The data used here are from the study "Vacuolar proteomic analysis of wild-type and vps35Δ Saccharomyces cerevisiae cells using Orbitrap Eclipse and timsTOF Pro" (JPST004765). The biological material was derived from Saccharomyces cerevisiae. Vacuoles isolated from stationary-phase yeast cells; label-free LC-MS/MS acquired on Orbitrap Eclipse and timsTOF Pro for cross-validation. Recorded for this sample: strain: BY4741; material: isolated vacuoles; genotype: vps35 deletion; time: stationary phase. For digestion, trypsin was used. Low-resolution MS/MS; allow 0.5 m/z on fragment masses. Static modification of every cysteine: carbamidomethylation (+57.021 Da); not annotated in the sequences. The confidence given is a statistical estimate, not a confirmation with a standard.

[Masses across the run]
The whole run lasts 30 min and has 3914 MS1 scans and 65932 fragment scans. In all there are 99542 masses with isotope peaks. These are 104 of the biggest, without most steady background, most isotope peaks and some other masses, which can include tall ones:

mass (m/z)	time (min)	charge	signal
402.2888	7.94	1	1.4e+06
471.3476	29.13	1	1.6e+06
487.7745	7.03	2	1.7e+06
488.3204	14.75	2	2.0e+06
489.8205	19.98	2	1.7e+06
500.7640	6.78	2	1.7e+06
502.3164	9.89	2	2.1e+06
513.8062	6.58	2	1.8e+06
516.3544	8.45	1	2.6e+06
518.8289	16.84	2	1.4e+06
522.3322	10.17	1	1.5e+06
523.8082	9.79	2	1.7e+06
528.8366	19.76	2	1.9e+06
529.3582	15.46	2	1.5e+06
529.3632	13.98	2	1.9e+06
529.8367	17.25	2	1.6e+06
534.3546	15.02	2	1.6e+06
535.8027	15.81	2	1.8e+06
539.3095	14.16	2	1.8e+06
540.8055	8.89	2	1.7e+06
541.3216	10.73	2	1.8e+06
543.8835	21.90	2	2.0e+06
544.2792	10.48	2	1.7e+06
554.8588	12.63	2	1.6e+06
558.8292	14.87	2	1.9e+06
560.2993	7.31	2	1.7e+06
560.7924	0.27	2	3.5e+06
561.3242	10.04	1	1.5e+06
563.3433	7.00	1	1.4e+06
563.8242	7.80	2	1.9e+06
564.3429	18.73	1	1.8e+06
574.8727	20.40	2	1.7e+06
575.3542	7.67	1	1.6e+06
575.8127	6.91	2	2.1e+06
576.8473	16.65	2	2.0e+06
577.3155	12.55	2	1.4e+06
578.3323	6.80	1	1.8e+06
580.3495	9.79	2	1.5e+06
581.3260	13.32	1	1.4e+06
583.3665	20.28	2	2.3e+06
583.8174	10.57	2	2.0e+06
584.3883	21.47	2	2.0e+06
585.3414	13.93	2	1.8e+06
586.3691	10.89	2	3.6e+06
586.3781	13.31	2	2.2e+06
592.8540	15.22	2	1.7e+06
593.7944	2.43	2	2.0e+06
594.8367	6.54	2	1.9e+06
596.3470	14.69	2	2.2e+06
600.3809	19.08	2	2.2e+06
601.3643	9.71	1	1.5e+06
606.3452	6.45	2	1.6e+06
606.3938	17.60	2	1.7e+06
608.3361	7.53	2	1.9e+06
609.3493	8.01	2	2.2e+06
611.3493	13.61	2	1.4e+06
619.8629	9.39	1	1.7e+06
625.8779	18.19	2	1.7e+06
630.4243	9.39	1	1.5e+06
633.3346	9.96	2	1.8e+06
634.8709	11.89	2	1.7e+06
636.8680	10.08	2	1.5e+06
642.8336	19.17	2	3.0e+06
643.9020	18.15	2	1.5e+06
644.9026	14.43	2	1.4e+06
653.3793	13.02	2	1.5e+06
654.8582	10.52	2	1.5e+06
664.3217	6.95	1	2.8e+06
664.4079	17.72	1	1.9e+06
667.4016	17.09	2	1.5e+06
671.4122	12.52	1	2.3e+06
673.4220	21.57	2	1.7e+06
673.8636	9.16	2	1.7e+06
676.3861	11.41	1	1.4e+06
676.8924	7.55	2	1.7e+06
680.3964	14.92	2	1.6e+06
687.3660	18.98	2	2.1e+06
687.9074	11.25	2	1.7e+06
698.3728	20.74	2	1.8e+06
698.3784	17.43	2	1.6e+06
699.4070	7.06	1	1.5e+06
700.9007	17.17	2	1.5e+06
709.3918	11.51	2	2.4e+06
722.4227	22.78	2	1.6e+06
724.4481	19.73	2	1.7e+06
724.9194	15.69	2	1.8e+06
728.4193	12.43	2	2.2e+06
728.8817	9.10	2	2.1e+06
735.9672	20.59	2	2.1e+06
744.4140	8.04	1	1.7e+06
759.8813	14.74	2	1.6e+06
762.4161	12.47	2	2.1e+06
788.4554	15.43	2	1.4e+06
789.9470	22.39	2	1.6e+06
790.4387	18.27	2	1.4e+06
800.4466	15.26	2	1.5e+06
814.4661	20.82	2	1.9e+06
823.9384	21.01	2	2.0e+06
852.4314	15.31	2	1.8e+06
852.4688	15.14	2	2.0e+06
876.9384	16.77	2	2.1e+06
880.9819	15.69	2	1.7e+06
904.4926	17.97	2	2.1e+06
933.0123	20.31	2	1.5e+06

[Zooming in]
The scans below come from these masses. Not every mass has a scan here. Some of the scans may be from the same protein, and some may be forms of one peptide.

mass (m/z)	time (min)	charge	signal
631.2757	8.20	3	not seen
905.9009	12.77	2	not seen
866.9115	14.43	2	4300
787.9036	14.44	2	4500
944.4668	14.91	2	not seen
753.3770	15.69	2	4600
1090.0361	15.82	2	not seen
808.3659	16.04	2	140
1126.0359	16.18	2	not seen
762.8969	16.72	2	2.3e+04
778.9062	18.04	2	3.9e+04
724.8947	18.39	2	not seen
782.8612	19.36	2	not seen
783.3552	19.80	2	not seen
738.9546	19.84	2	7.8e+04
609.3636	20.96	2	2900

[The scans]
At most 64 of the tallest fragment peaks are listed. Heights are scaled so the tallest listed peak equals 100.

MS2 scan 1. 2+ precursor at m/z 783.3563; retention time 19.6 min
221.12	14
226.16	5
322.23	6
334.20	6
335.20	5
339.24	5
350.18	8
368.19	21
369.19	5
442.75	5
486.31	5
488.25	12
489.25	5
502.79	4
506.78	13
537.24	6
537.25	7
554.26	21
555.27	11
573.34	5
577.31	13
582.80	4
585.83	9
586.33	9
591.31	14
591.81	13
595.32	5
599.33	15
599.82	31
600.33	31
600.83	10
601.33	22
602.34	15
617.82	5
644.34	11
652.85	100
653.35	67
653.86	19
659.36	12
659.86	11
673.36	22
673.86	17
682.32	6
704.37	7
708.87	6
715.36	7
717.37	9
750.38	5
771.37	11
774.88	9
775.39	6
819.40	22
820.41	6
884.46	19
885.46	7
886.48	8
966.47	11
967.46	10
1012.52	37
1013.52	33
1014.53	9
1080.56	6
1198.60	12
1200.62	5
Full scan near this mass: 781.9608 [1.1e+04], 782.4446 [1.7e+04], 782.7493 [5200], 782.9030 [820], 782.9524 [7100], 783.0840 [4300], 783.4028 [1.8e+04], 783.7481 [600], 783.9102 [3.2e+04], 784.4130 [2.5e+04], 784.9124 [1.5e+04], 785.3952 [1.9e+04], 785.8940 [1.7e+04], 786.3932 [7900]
Match: IAHYNN(+0.98)GLQWFSD
ID confidence: favoured, 75%
Not ruled out: IAHYN(+0.98)NGLQWFSD, outside chance, 15%
Ions assigned for the leading candidate: y2 = 221.12 | b3 = 322.23 | y3-H2O = 350.18 | y3 = 368.19 | y3 13C = 369.19 | b8^2+ = 442.75 | b9^2+ = 506.78 | y4-NH3 = 537.25 | y4 = 554.26 | b5 = 599.33 | b10^2+ = 599.82 | b11^2+ = 673.36 | y5 = 682.32 | b7 = 771.37 | b8 = 884.46 | b8 13C = 885.46 | y8 = 967.46 | b9 = 1012.52 | b10 = 1198.60

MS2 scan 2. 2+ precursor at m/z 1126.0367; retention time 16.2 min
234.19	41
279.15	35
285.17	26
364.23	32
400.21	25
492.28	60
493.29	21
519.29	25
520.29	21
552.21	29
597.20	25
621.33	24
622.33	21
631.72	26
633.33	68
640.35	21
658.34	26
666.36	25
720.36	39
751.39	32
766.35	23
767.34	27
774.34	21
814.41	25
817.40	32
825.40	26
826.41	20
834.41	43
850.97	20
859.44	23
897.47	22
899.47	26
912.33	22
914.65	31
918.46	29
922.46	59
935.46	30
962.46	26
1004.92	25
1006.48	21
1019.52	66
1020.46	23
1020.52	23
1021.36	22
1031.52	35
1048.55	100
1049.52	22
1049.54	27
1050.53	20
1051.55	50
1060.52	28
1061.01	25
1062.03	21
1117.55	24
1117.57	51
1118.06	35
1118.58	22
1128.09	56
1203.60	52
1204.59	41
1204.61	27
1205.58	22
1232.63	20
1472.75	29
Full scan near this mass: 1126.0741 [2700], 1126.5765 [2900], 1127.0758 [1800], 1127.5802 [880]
Match: YNIQNSNTLPSPPGFEGNSSK
ID confidence: secure, 99%
Not ruled out: none
Ions assigned: y2 = 234.19 | y5 = 492.28 | y5 13C = 493.29 | b4 = 519.29 | y6 = 621.33 | b5 = 633.33 | b6 = 720.36 | y7-NH3 = 751.39 | y15^2+ = 766.35 | b7-NH3 = 817.40 | y8 = 825.40 | b7 = 834.41 | b8-NH3 = 918.46 | y9 = 922.46 | b8 = 935.46 | y10 = 1019.52 | y10 13C = 1020.46 | b9-NH3 = 1031.52 | b9 = 1048.55 | b9 13C = 1049.52 | y12 = 1203.60 | y12 13C = 1204.59 | b11 = 1232.63

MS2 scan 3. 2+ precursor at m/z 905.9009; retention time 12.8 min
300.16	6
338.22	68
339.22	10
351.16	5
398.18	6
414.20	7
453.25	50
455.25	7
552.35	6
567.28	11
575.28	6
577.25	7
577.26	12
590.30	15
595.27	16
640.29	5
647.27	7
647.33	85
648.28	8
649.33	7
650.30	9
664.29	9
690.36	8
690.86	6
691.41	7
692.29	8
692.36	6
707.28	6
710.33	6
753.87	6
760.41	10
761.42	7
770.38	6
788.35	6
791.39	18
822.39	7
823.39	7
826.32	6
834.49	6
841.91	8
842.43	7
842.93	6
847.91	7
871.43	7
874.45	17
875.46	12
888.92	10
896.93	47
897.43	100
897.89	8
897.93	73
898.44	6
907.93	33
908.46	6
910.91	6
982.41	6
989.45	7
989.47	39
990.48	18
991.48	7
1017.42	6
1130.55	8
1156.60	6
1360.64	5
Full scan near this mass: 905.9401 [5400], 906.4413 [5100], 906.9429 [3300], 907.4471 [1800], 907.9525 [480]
Match: ETSNYNIDNLGHDYR
ID confidence: secure, 99%
Not ruled out: none
Ions assigned: b3-H2O = 300.16 | y2 = 338.22 | b4-H2O = 414.20 | y3 = 453.25 | a5 = 567.28 | b5-H2O = 577.26 | y4 = 590.30 | b5 = 595.27 | y5 = 647.33 | y5 13C = 648.28 | y11^2+ = 690.36 | b6-NH3 = 692.29 | y6 = 760.41 | b7 = 822.39 | y7 = 874.45 | y7 13C = 875.46 | precursor-H2O^2+ = 896.93 | y8 = 989.47 | y8 13C = 990.48

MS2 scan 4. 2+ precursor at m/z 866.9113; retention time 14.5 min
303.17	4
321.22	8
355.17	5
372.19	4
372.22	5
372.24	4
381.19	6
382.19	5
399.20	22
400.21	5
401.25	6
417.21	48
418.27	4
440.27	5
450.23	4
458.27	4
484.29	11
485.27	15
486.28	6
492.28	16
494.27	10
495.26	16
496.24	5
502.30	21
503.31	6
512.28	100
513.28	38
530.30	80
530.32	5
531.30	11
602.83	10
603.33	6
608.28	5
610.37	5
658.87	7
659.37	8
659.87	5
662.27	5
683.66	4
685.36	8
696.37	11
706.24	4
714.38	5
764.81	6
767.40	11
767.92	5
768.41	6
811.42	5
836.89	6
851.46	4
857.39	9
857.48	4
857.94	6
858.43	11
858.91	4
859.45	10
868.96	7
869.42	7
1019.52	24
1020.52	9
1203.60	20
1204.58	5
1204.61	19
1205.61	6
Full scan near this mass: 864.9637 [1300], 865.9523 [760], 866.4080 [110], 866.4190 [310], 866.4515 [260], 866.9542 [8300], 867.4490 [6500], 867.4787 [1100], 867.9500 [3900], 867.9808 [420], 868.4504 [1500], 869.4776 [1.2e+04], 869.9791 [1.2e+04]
Relative to scan 2, this peptide measures about 518.25 Da lighter. The peaks in common include that scan's y5, y10 and y12. Shifted by that mass: that scan's b8 to 417.21 (b4 here), b9 to 530.30 (b5 here), b11 to 714.38 (b7 here).
Match: NSNTLPSPPGFEGNSSK
ID confidence: probable, 90%
Not ruled out: none
Ions assigned: y3-H2O = 303.17 | y3 = 321.22 | b4-H2O = 399.20 | b4 = 417.21 | y5 = 492.28 | a5 = 502.30 | b5-H2O = 512.28 | b5-H2O 13C = 513.28 | b5 = 530.30 | y6-H2O = 603.33 | b6-NH3 = 610.37 | y13^2+ = 658.87 | b7-H2O = 696.37 | b7 = 714.38 | y7 = 768.41 | b8 = 811.42 | precursor-H2O^2+ = 857.94 | y10 = 1019.52 | y10 13C = 1020.52 | y12 = 1203.60 | y12 13C = 1204.58

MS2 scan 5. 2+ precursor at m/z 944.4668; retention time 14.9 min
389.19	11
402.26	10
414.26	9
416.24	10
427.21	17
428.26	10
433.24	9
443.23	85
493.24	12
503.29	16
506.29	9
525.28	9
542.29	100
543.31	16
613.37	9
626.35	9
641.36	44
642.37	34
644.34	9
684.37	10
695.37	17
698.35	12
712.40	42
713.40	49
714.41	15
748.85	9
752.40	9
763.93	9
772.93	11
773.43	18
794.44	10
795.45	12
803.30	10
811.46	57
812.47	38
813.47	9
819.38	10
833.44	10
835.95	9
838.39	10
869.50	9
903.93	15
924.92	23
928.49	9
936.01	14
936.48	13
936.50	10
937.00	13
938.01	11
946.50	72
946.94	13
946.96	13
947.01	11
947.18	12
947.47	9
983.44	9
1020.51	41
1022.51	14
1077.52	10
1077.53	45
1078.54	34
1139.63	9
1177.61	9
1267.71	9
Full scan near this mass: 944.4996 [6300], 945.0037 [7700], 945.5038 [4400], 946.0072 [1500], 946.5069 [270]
Match: NQAEVVAVGPGFTDANGNK
ID confidence: favoured, 80%
Not ruled out: none
Ions assigned: y4-H2O = 414.26 | b4 = 443.23 | y5 = 503.29 | b5-NH3 = 525.28 | b5 = 542.29 | b5 13C = 543.31 | a6 = 613.37 | b6 = 641.36 | a7 = 684.37 | b7-NH3 = 695.37 | b7 = 712.40 | b8-NH3 = 794.44 | b8 = 811.46 | b8 13C = 812.47 | b10-H2O = 947.47 | y10 = 1020.51 | b11 = 1022.51 | y11 = 1077.53 | y11 13C = 1078.54

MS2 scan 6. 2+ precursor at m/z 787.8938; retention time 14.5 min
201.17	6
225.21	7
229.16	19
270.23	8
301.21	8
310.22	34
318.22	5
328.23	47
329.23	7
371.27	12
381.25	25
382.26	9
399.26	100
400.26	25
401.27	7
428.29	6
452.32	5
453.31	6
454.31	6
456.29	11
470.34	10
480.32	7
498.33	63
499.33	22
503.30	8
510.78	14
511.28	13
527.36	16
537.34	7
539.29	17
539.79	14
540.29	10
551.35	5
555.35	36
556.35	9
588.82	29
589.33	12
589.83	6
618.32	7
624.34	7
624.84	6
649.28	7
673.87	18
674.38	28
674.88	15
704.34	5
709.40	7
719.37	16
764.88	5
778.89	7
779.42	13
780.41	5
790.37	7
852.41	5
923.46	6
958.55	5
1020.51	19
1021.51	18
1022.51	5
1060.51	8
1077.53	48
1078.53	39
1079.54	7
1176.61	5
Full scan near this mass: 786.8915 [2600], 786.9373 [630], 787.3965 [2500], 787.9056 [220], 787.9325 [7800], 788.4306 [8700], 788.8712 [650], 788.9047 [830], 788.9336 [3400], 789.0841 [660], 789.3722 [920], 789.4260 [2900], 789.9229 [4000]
Match: EVVAVGPGFTDANGNK
ID confidence: secure, 99%
Not ruled out: none
Ions assigned: a2 = 201.17 | b2 = 229.16 | y3-NH3 = 301.21 | b3-H2O = 310.22 | y3 = 318.22 | b3 = 328.23 | a4 = 371.27 | b4-H2O = 381.25 | b4-H2O 13C = 382.26 | b4 = 399.26 | b4 13C = 400.26 | a5 = 470.34 | b5-H2O = 480.32 | b5 = 498.33 | b5 13C = 499.33 | y5 = 503.30 | y10^2+ = 510.78 | a6 = 527.36 | b6-H2O = 537.34 | y11^2+ = 539.29 | b6 = 555.35 | b6 13C = 556.35 | y12^2+ = 588.82 | y6 = 618.32 | y14^2+ = 673.87 | b8 = 709.40 | y7 = 719.37 | precursor-H2O^2+ = 778.89 | y9 = 923.46 | y10 = 1020.51 | y11-NH3 = 1060.51 | y11 = 1077.53 | y11 13C = 1078.53 | y12 = 1176.61

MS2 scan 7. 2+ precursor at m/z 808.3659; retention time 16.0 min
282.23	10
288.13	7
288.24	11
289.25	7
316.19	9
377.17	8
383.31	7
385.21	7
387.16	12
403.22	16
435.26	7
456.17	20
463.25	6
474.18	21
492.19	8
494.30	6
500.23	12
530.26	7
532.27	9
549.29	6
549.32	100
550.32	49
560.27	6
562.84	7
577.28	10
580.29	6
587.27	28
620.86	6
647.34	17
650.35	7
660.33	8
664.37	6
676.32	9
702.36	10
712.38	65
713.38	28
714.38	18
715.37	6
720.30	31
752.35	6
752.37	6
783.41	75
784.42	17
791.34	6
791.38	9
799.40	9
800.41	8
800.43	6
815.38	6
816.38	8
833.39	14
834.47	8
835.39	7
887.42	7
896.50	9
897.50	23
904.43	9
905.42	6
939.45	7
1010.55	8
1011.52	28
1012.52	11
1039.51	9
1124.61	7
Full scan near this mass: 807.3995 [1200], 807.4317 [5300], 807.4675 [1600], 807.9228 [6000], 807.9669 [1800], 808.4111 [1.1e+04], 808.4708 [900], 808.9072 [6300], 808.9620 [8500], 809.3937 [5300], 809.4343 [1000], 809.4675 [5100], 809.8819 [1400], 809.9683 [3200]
Match: DSDSSLDIAYPNYR
ID confidence: probable, 90%
Not ruled out: none
Ions assigned: a4 = 377.17 | b4-H2O = 387.16 | y3-NH3 = 435.26 | b5-H2O = 474.18 | b5 = 492.19 | y4-NH3 = 532.27 | y4 = 549.32 | y4 13C = 550.32 | y9^2+ = 562.84 | a6 = 577.28 | b6-H2O = 587.27 | b7-H2O = 702.36 | y5 = 712.38 | y5 13C = 713.38 | b7 = 720.30 | y6 = 783.41 | y6 13C = 784.42 | precursor-H2O^2+ = 799.40 | b8-H2O = 815.38 | b8-NH3 = 816.38 | b8 = 833.39 | b8 13C = 834.47 | b9-NH3 = 887.42 | y7 = 896.50 | b9 = 904.43 | b9 13C = 905.42 | y8 = 1011.52 | y8 13C = 1012.52 | a10 = 1039.51 | y9 = 1124.61

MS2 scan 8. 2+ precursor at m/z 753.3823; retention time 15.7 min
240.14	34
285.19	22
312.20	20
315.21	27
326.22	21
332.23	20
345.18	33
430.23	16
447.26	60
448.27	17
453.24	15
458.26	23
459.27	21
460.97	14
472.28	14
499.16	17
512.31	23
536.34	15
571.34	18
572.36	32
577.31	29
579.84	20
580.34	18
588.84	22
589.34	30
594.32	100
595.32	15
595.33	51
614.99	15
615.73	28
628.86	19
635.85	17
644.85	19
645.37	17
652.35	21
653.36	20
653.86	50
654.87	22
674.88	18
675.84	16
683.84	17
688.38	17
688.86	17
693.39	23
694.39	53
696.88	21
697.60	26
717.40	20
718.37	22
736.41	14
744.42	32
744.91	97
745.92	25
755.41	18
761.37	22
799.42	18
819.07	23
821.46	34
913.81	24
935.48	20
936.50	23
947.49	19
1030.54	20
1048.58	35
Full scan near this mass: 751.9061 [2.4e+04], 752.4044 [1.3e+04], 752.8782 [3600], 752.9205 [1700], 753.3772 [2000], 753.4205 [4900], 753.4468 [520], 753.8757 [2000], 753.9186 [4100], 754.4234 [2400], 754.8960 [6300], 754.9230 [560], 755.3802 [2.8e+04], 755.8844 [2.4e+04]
Match: ISEQLNQVFDQGK
ID confidence: secure, 99%
Not ruled out: none
Ions assigned: b3-H2O = 312.20 | y3-NH3 = 315.21 | y3 = 332.23 | a4 or y4-NH3 = 430.23 | y4 = 447.26 | y4 13C = 448.27 | b4 = 458.26 | b5 = 571.34 | y5-NH3 = 577.31 | y10^2+ = 588.84 | y5 = 594.32 | y5 13C = 595.32 | y6 = 693.39 | y12^2+ = 696.88 | precursor-H2O^2+ = 744.42 | y7 = 821.46 | y8 = 935.48 | y9-H2O = 1030.54 | y9 = 1048.58

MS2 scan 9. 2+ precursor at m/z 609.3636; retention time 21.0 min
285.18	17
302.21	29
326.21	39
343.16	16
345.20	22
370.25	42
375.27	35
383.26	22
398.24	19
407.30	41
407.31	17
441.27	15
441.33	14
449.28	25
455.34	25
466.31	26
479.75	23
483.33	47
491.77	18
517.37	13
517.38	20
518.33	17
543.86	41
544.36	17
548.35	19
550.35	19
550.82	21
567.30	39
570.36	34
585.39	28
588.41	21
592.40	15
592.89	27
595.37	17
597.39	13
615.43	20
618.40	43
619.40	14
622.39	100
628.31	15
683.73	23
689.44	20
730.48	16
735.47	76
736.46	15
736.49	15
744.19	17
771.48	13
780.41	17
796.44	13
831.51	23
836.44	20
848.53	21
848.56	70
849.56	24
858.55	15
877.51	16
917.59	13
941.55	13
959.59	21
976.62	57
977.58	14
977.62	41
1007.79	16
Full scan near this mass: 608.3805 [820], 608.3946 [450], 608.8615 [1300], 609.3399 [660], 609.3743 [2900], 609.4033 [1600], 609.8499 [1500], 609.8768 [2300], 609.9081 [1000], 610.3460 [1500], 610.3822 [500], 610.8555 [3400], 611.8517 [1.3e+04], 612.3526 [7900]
Match: IQQLISQFLK
ID confidence: secure, 99%
Not ruled out: none
Ions assigned: b3 = 370.25 | y3 = 407.30 | a4 = 455.34 | b4-NH3 = 466.31 | b4 = 483.33 | y4-H2O = 517.38 | y5 = 622.39 | y6 = 735.47 | y6 13C = 736.46 | y7-NH3 = 831.51 | y7 = 848.56 | y7 13C = 849.56 | b8-NH3 = 941.55 | y8-NH3 = 959.59 | y8 = 976.62 | y8 13C = 977.58

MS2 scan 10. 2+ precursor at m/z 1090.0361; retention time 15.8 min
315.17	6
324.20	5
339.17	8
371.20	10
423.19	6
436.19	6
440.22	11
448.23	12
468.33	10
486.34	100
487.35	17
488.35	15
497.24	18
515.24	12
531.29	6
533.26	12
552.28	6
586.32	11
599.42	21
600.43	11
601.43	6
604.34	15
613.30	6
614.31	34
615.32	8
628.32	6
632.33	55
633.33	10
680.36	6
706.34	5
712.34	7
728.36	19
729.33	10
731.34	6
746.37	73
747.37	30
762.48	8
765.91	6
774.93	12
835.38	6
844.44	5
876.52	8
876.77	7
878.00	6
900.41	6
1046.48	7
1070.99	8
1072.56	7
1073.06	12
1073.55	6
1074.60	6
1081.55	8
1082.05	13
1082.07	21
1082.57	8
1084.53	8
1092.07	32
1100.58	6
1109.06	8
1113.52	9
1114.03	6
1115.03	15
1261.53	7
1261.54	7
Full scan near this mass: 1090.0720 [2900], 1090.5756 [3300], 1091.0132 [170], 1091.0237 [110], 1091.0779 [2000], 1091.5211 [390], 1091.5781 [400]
Match: EGTTSGVNPSTANSNYLPLTR
ID confidence: probable, 90%
Not ruled out: none
Ions assigned: b4-H2O = 371.20 | a5 = 448.23 | y4-H2O = 468.33 | y4 = 486.34 | y4 13C = 487.35 | b6-H2O = 515.24 | b6 = 533.26 | y5 = 599.42 | a7 = 604.34 | b7-H2O = 614.31 | b7 = 632.33 | b7 13C = 633.33 | b8-H2O = 728.36 | b8 = 746.37 | b8 13C = 747.37 | y6 = 762.48 | y7 = 876.52 | a12 = 1074.60 | b12-H2O = 1084.53

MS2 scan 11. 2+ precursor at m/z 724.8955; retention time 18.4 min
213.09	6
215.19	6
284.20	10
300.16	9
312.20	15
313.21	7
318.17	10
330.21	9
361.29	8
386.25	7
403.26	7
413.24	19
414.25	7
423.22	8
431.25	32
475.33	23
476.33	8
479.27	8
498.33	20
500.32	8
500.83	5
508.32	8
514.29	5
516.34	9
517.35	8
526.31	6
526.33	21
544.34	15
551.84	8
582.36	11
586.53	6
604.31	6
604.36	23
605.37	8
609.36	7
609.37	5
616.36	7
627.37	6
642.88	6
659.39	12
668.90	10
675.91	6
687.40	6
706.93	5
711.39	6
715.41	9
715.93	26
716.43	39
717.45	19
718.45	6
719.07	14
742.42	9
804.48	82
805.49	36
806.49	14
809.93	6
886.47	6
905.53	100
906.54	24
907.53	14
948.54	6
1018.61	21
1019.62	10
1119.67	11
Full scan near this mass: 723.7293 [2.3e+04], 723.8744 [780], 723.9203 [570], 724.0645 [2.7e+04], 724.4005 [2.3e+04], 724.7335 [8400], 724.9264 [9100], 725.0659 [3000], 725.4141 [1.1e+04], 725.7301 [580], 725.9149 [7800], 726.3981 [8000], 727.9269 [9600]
Match: LSETLTSLENTIK
ID confidence: secure, 99%
Not ruled out: none
Ions assigned: b3-H2O = 312.20 | b3 = 330.21 | y3 = 361.29 | a4 = 403.26 | b4-H2O = 413.24 | b4 = 431.25 | y4 = 475.33 | y4 13C = 476.33 | y9-H2O^2+ = 500.83 | a5 = 516.34 | b5-H2O = 526.33 | b5 = 544.34 | y5 = 604.36 | y5 13C = 605.37 | b6-H2O = 627.37 | y12-H2O^2+ = 659.39 | precursor-H2O^2+ = 715.93 | y6 = 717.45 | y6 13C = 718.45 | y7 = 804.48 | y7 13C = 805.49 | y8 = 905.53 | y8 13C = 906.54 | y9 = 1018.61 | y9 13C = 1019.62 | y10 = 1119.67

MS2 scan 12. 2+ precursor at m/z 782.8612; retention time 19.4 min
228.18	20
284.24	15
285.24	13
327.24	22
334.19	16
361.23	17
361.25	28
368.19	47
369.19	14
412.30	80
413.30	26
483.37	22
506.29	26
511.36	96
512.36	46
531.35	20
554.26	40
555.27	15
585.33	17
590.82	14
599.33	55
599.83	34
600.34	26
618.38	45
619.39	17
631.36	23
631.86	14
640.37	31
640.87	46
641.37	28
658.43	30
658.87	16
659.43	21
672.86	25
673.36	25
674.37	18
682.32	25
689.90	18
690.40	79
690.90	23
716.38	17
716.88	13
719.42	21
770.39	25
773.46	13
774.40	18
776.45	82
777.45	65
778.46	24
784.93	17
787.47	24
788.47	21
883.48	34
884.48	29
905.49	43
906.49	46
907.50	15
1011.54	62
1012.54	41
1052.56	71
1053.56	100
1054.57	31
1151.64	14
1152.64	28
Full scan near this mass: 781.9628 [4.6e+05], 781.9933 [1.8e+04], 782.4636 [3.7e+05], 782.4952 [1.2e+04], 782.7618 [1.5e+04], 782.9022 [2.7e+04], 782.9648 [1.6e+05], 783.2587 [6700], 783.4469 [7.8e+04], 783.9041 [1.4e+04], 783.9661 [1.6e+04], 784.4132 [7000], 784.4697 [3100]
Match: IAHYNNGLQWFSD
ID confidence: secure, 99%
Not ruled out: none
Ions assigned: y3 = 368.19 | y3 13C = 369.19 | b9^2+ = 506.29 | y4 = 554.26 | y4 13C = 555.27 | b5 = 599.33 | b11^2+ = 672.86 | y5 = 682.32 | y11^2+ = 690.90 | b12^2+ = 716.38 | b7 = 770.39 | b8 = 883.48 | b9 = 1011.54 | b9 13C = 1012.54

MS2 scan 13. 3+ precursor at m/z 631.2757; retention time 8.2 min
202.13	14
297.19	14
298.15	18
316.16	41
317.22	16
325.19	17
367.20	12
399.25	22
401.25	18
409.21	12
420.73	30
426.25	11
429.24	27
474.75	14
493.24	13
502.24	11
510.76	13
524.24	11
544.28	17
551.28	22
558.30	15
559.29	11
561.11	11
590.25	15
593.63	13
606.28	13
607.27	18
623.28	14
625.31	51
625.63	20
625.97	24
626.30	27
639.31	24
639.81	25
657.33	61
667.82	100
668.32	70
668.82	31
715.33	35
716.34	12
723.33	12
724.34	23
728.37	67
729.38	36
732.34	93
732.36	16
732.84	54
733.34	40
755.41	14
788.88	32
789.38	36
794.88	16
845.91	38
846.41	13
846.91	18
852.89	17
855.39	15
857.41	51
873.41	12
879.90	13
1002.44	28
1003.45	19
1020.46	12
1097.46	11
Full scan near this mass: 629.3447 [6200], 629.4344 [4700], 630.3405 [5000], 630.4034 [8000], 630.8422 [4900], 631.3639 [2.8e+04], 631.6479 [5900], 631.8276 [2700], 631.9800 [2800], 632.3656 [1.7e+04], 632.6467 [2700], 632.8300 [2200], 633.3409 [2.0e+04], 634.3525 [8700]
Match: NSNIEGEQYEAEEHSR
ID confidence: probable, 90%
Not ruled out: none
Ions assigned: b2 = 202.13 | b3-H2O = 298.15 | b3 = 316.16 | y3 = 399.25 | a4 = 401.25 | b4 = 429.24 | y8^2+ = 510.76 | b5 = 558.30 | y15^3+ = 593.63 | precursor-H2O^3+ = 625.31 | y10^2+ or y5-H2O = 639.31 | y5 = 657.33 | y11^2+ = 667.82 | y6 = 728.37 | y6 13C = 729.38 | y12^2+ = 732.34 | y13^2+ = 788.88 | y14^2+ = 845.91 | y7 = 857.41 | y8 = 1020.46

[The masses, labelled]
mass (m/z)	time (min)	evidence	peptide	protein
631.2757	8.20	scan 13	NSNIEGEQYEAEEHSR	HIR3
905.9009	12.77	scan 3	ETSNYNIDNLGHDYR	GPI13
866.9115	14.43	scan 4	NSNTLPSPPGFEGNSSK	EMC4
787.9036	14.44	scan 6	EVVAVGPGFTDANGNK	HSP10
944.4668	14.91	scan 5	NQAEVVAVGPGFTDANGNK (uncertain)	HSP10, if the peptide is right
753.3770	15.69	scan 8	ISEQLNQVFDQGK	HIR3
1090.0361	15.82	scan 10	EGTTSGVNPSTANSNYLPLTR	GPI13
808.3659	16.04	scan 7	DSDSSLDIAYPNYR	HIR3
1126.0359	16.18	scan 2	YNIQNSNTLPSPPGFEGNSSK	EMC4
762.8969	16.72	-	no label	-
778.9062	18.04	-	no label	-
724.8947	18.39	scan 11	LSETLTSLENTIK	HIR3
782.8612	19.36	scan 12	IAHYNNGLQWFSD	EMC4
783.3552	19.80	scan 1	IAHYNN(+0.98)GLQWFSD (site uncertain)	EMC4
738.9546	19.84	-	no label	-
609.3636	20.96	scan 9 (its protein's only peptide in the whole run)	IQQLISQFLK	SNF11 (rests on one peptide)

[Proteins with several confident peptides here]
- Scans 1, 2, 4 and 12: 3 peptides of ER membrane protein complex subunit 4 (EMC4, P53073). These scans cover residues 22-42 and 178-190 of its 190 residues.
- Scans 3 and 10: 2 peptides of GPI ethanolamine phosphate transferase 3 (GPI13, Q07830). These scans cover residues 325-339 and 619-639 of its 1017 residues.
- Scans 7, 8, 11 and 13: 4 peptides of Histone transcription regulator 3 (HIR3, P47171). These scans cover residues 8-23, 648-674 and 1536-1548 of its 1648 residues.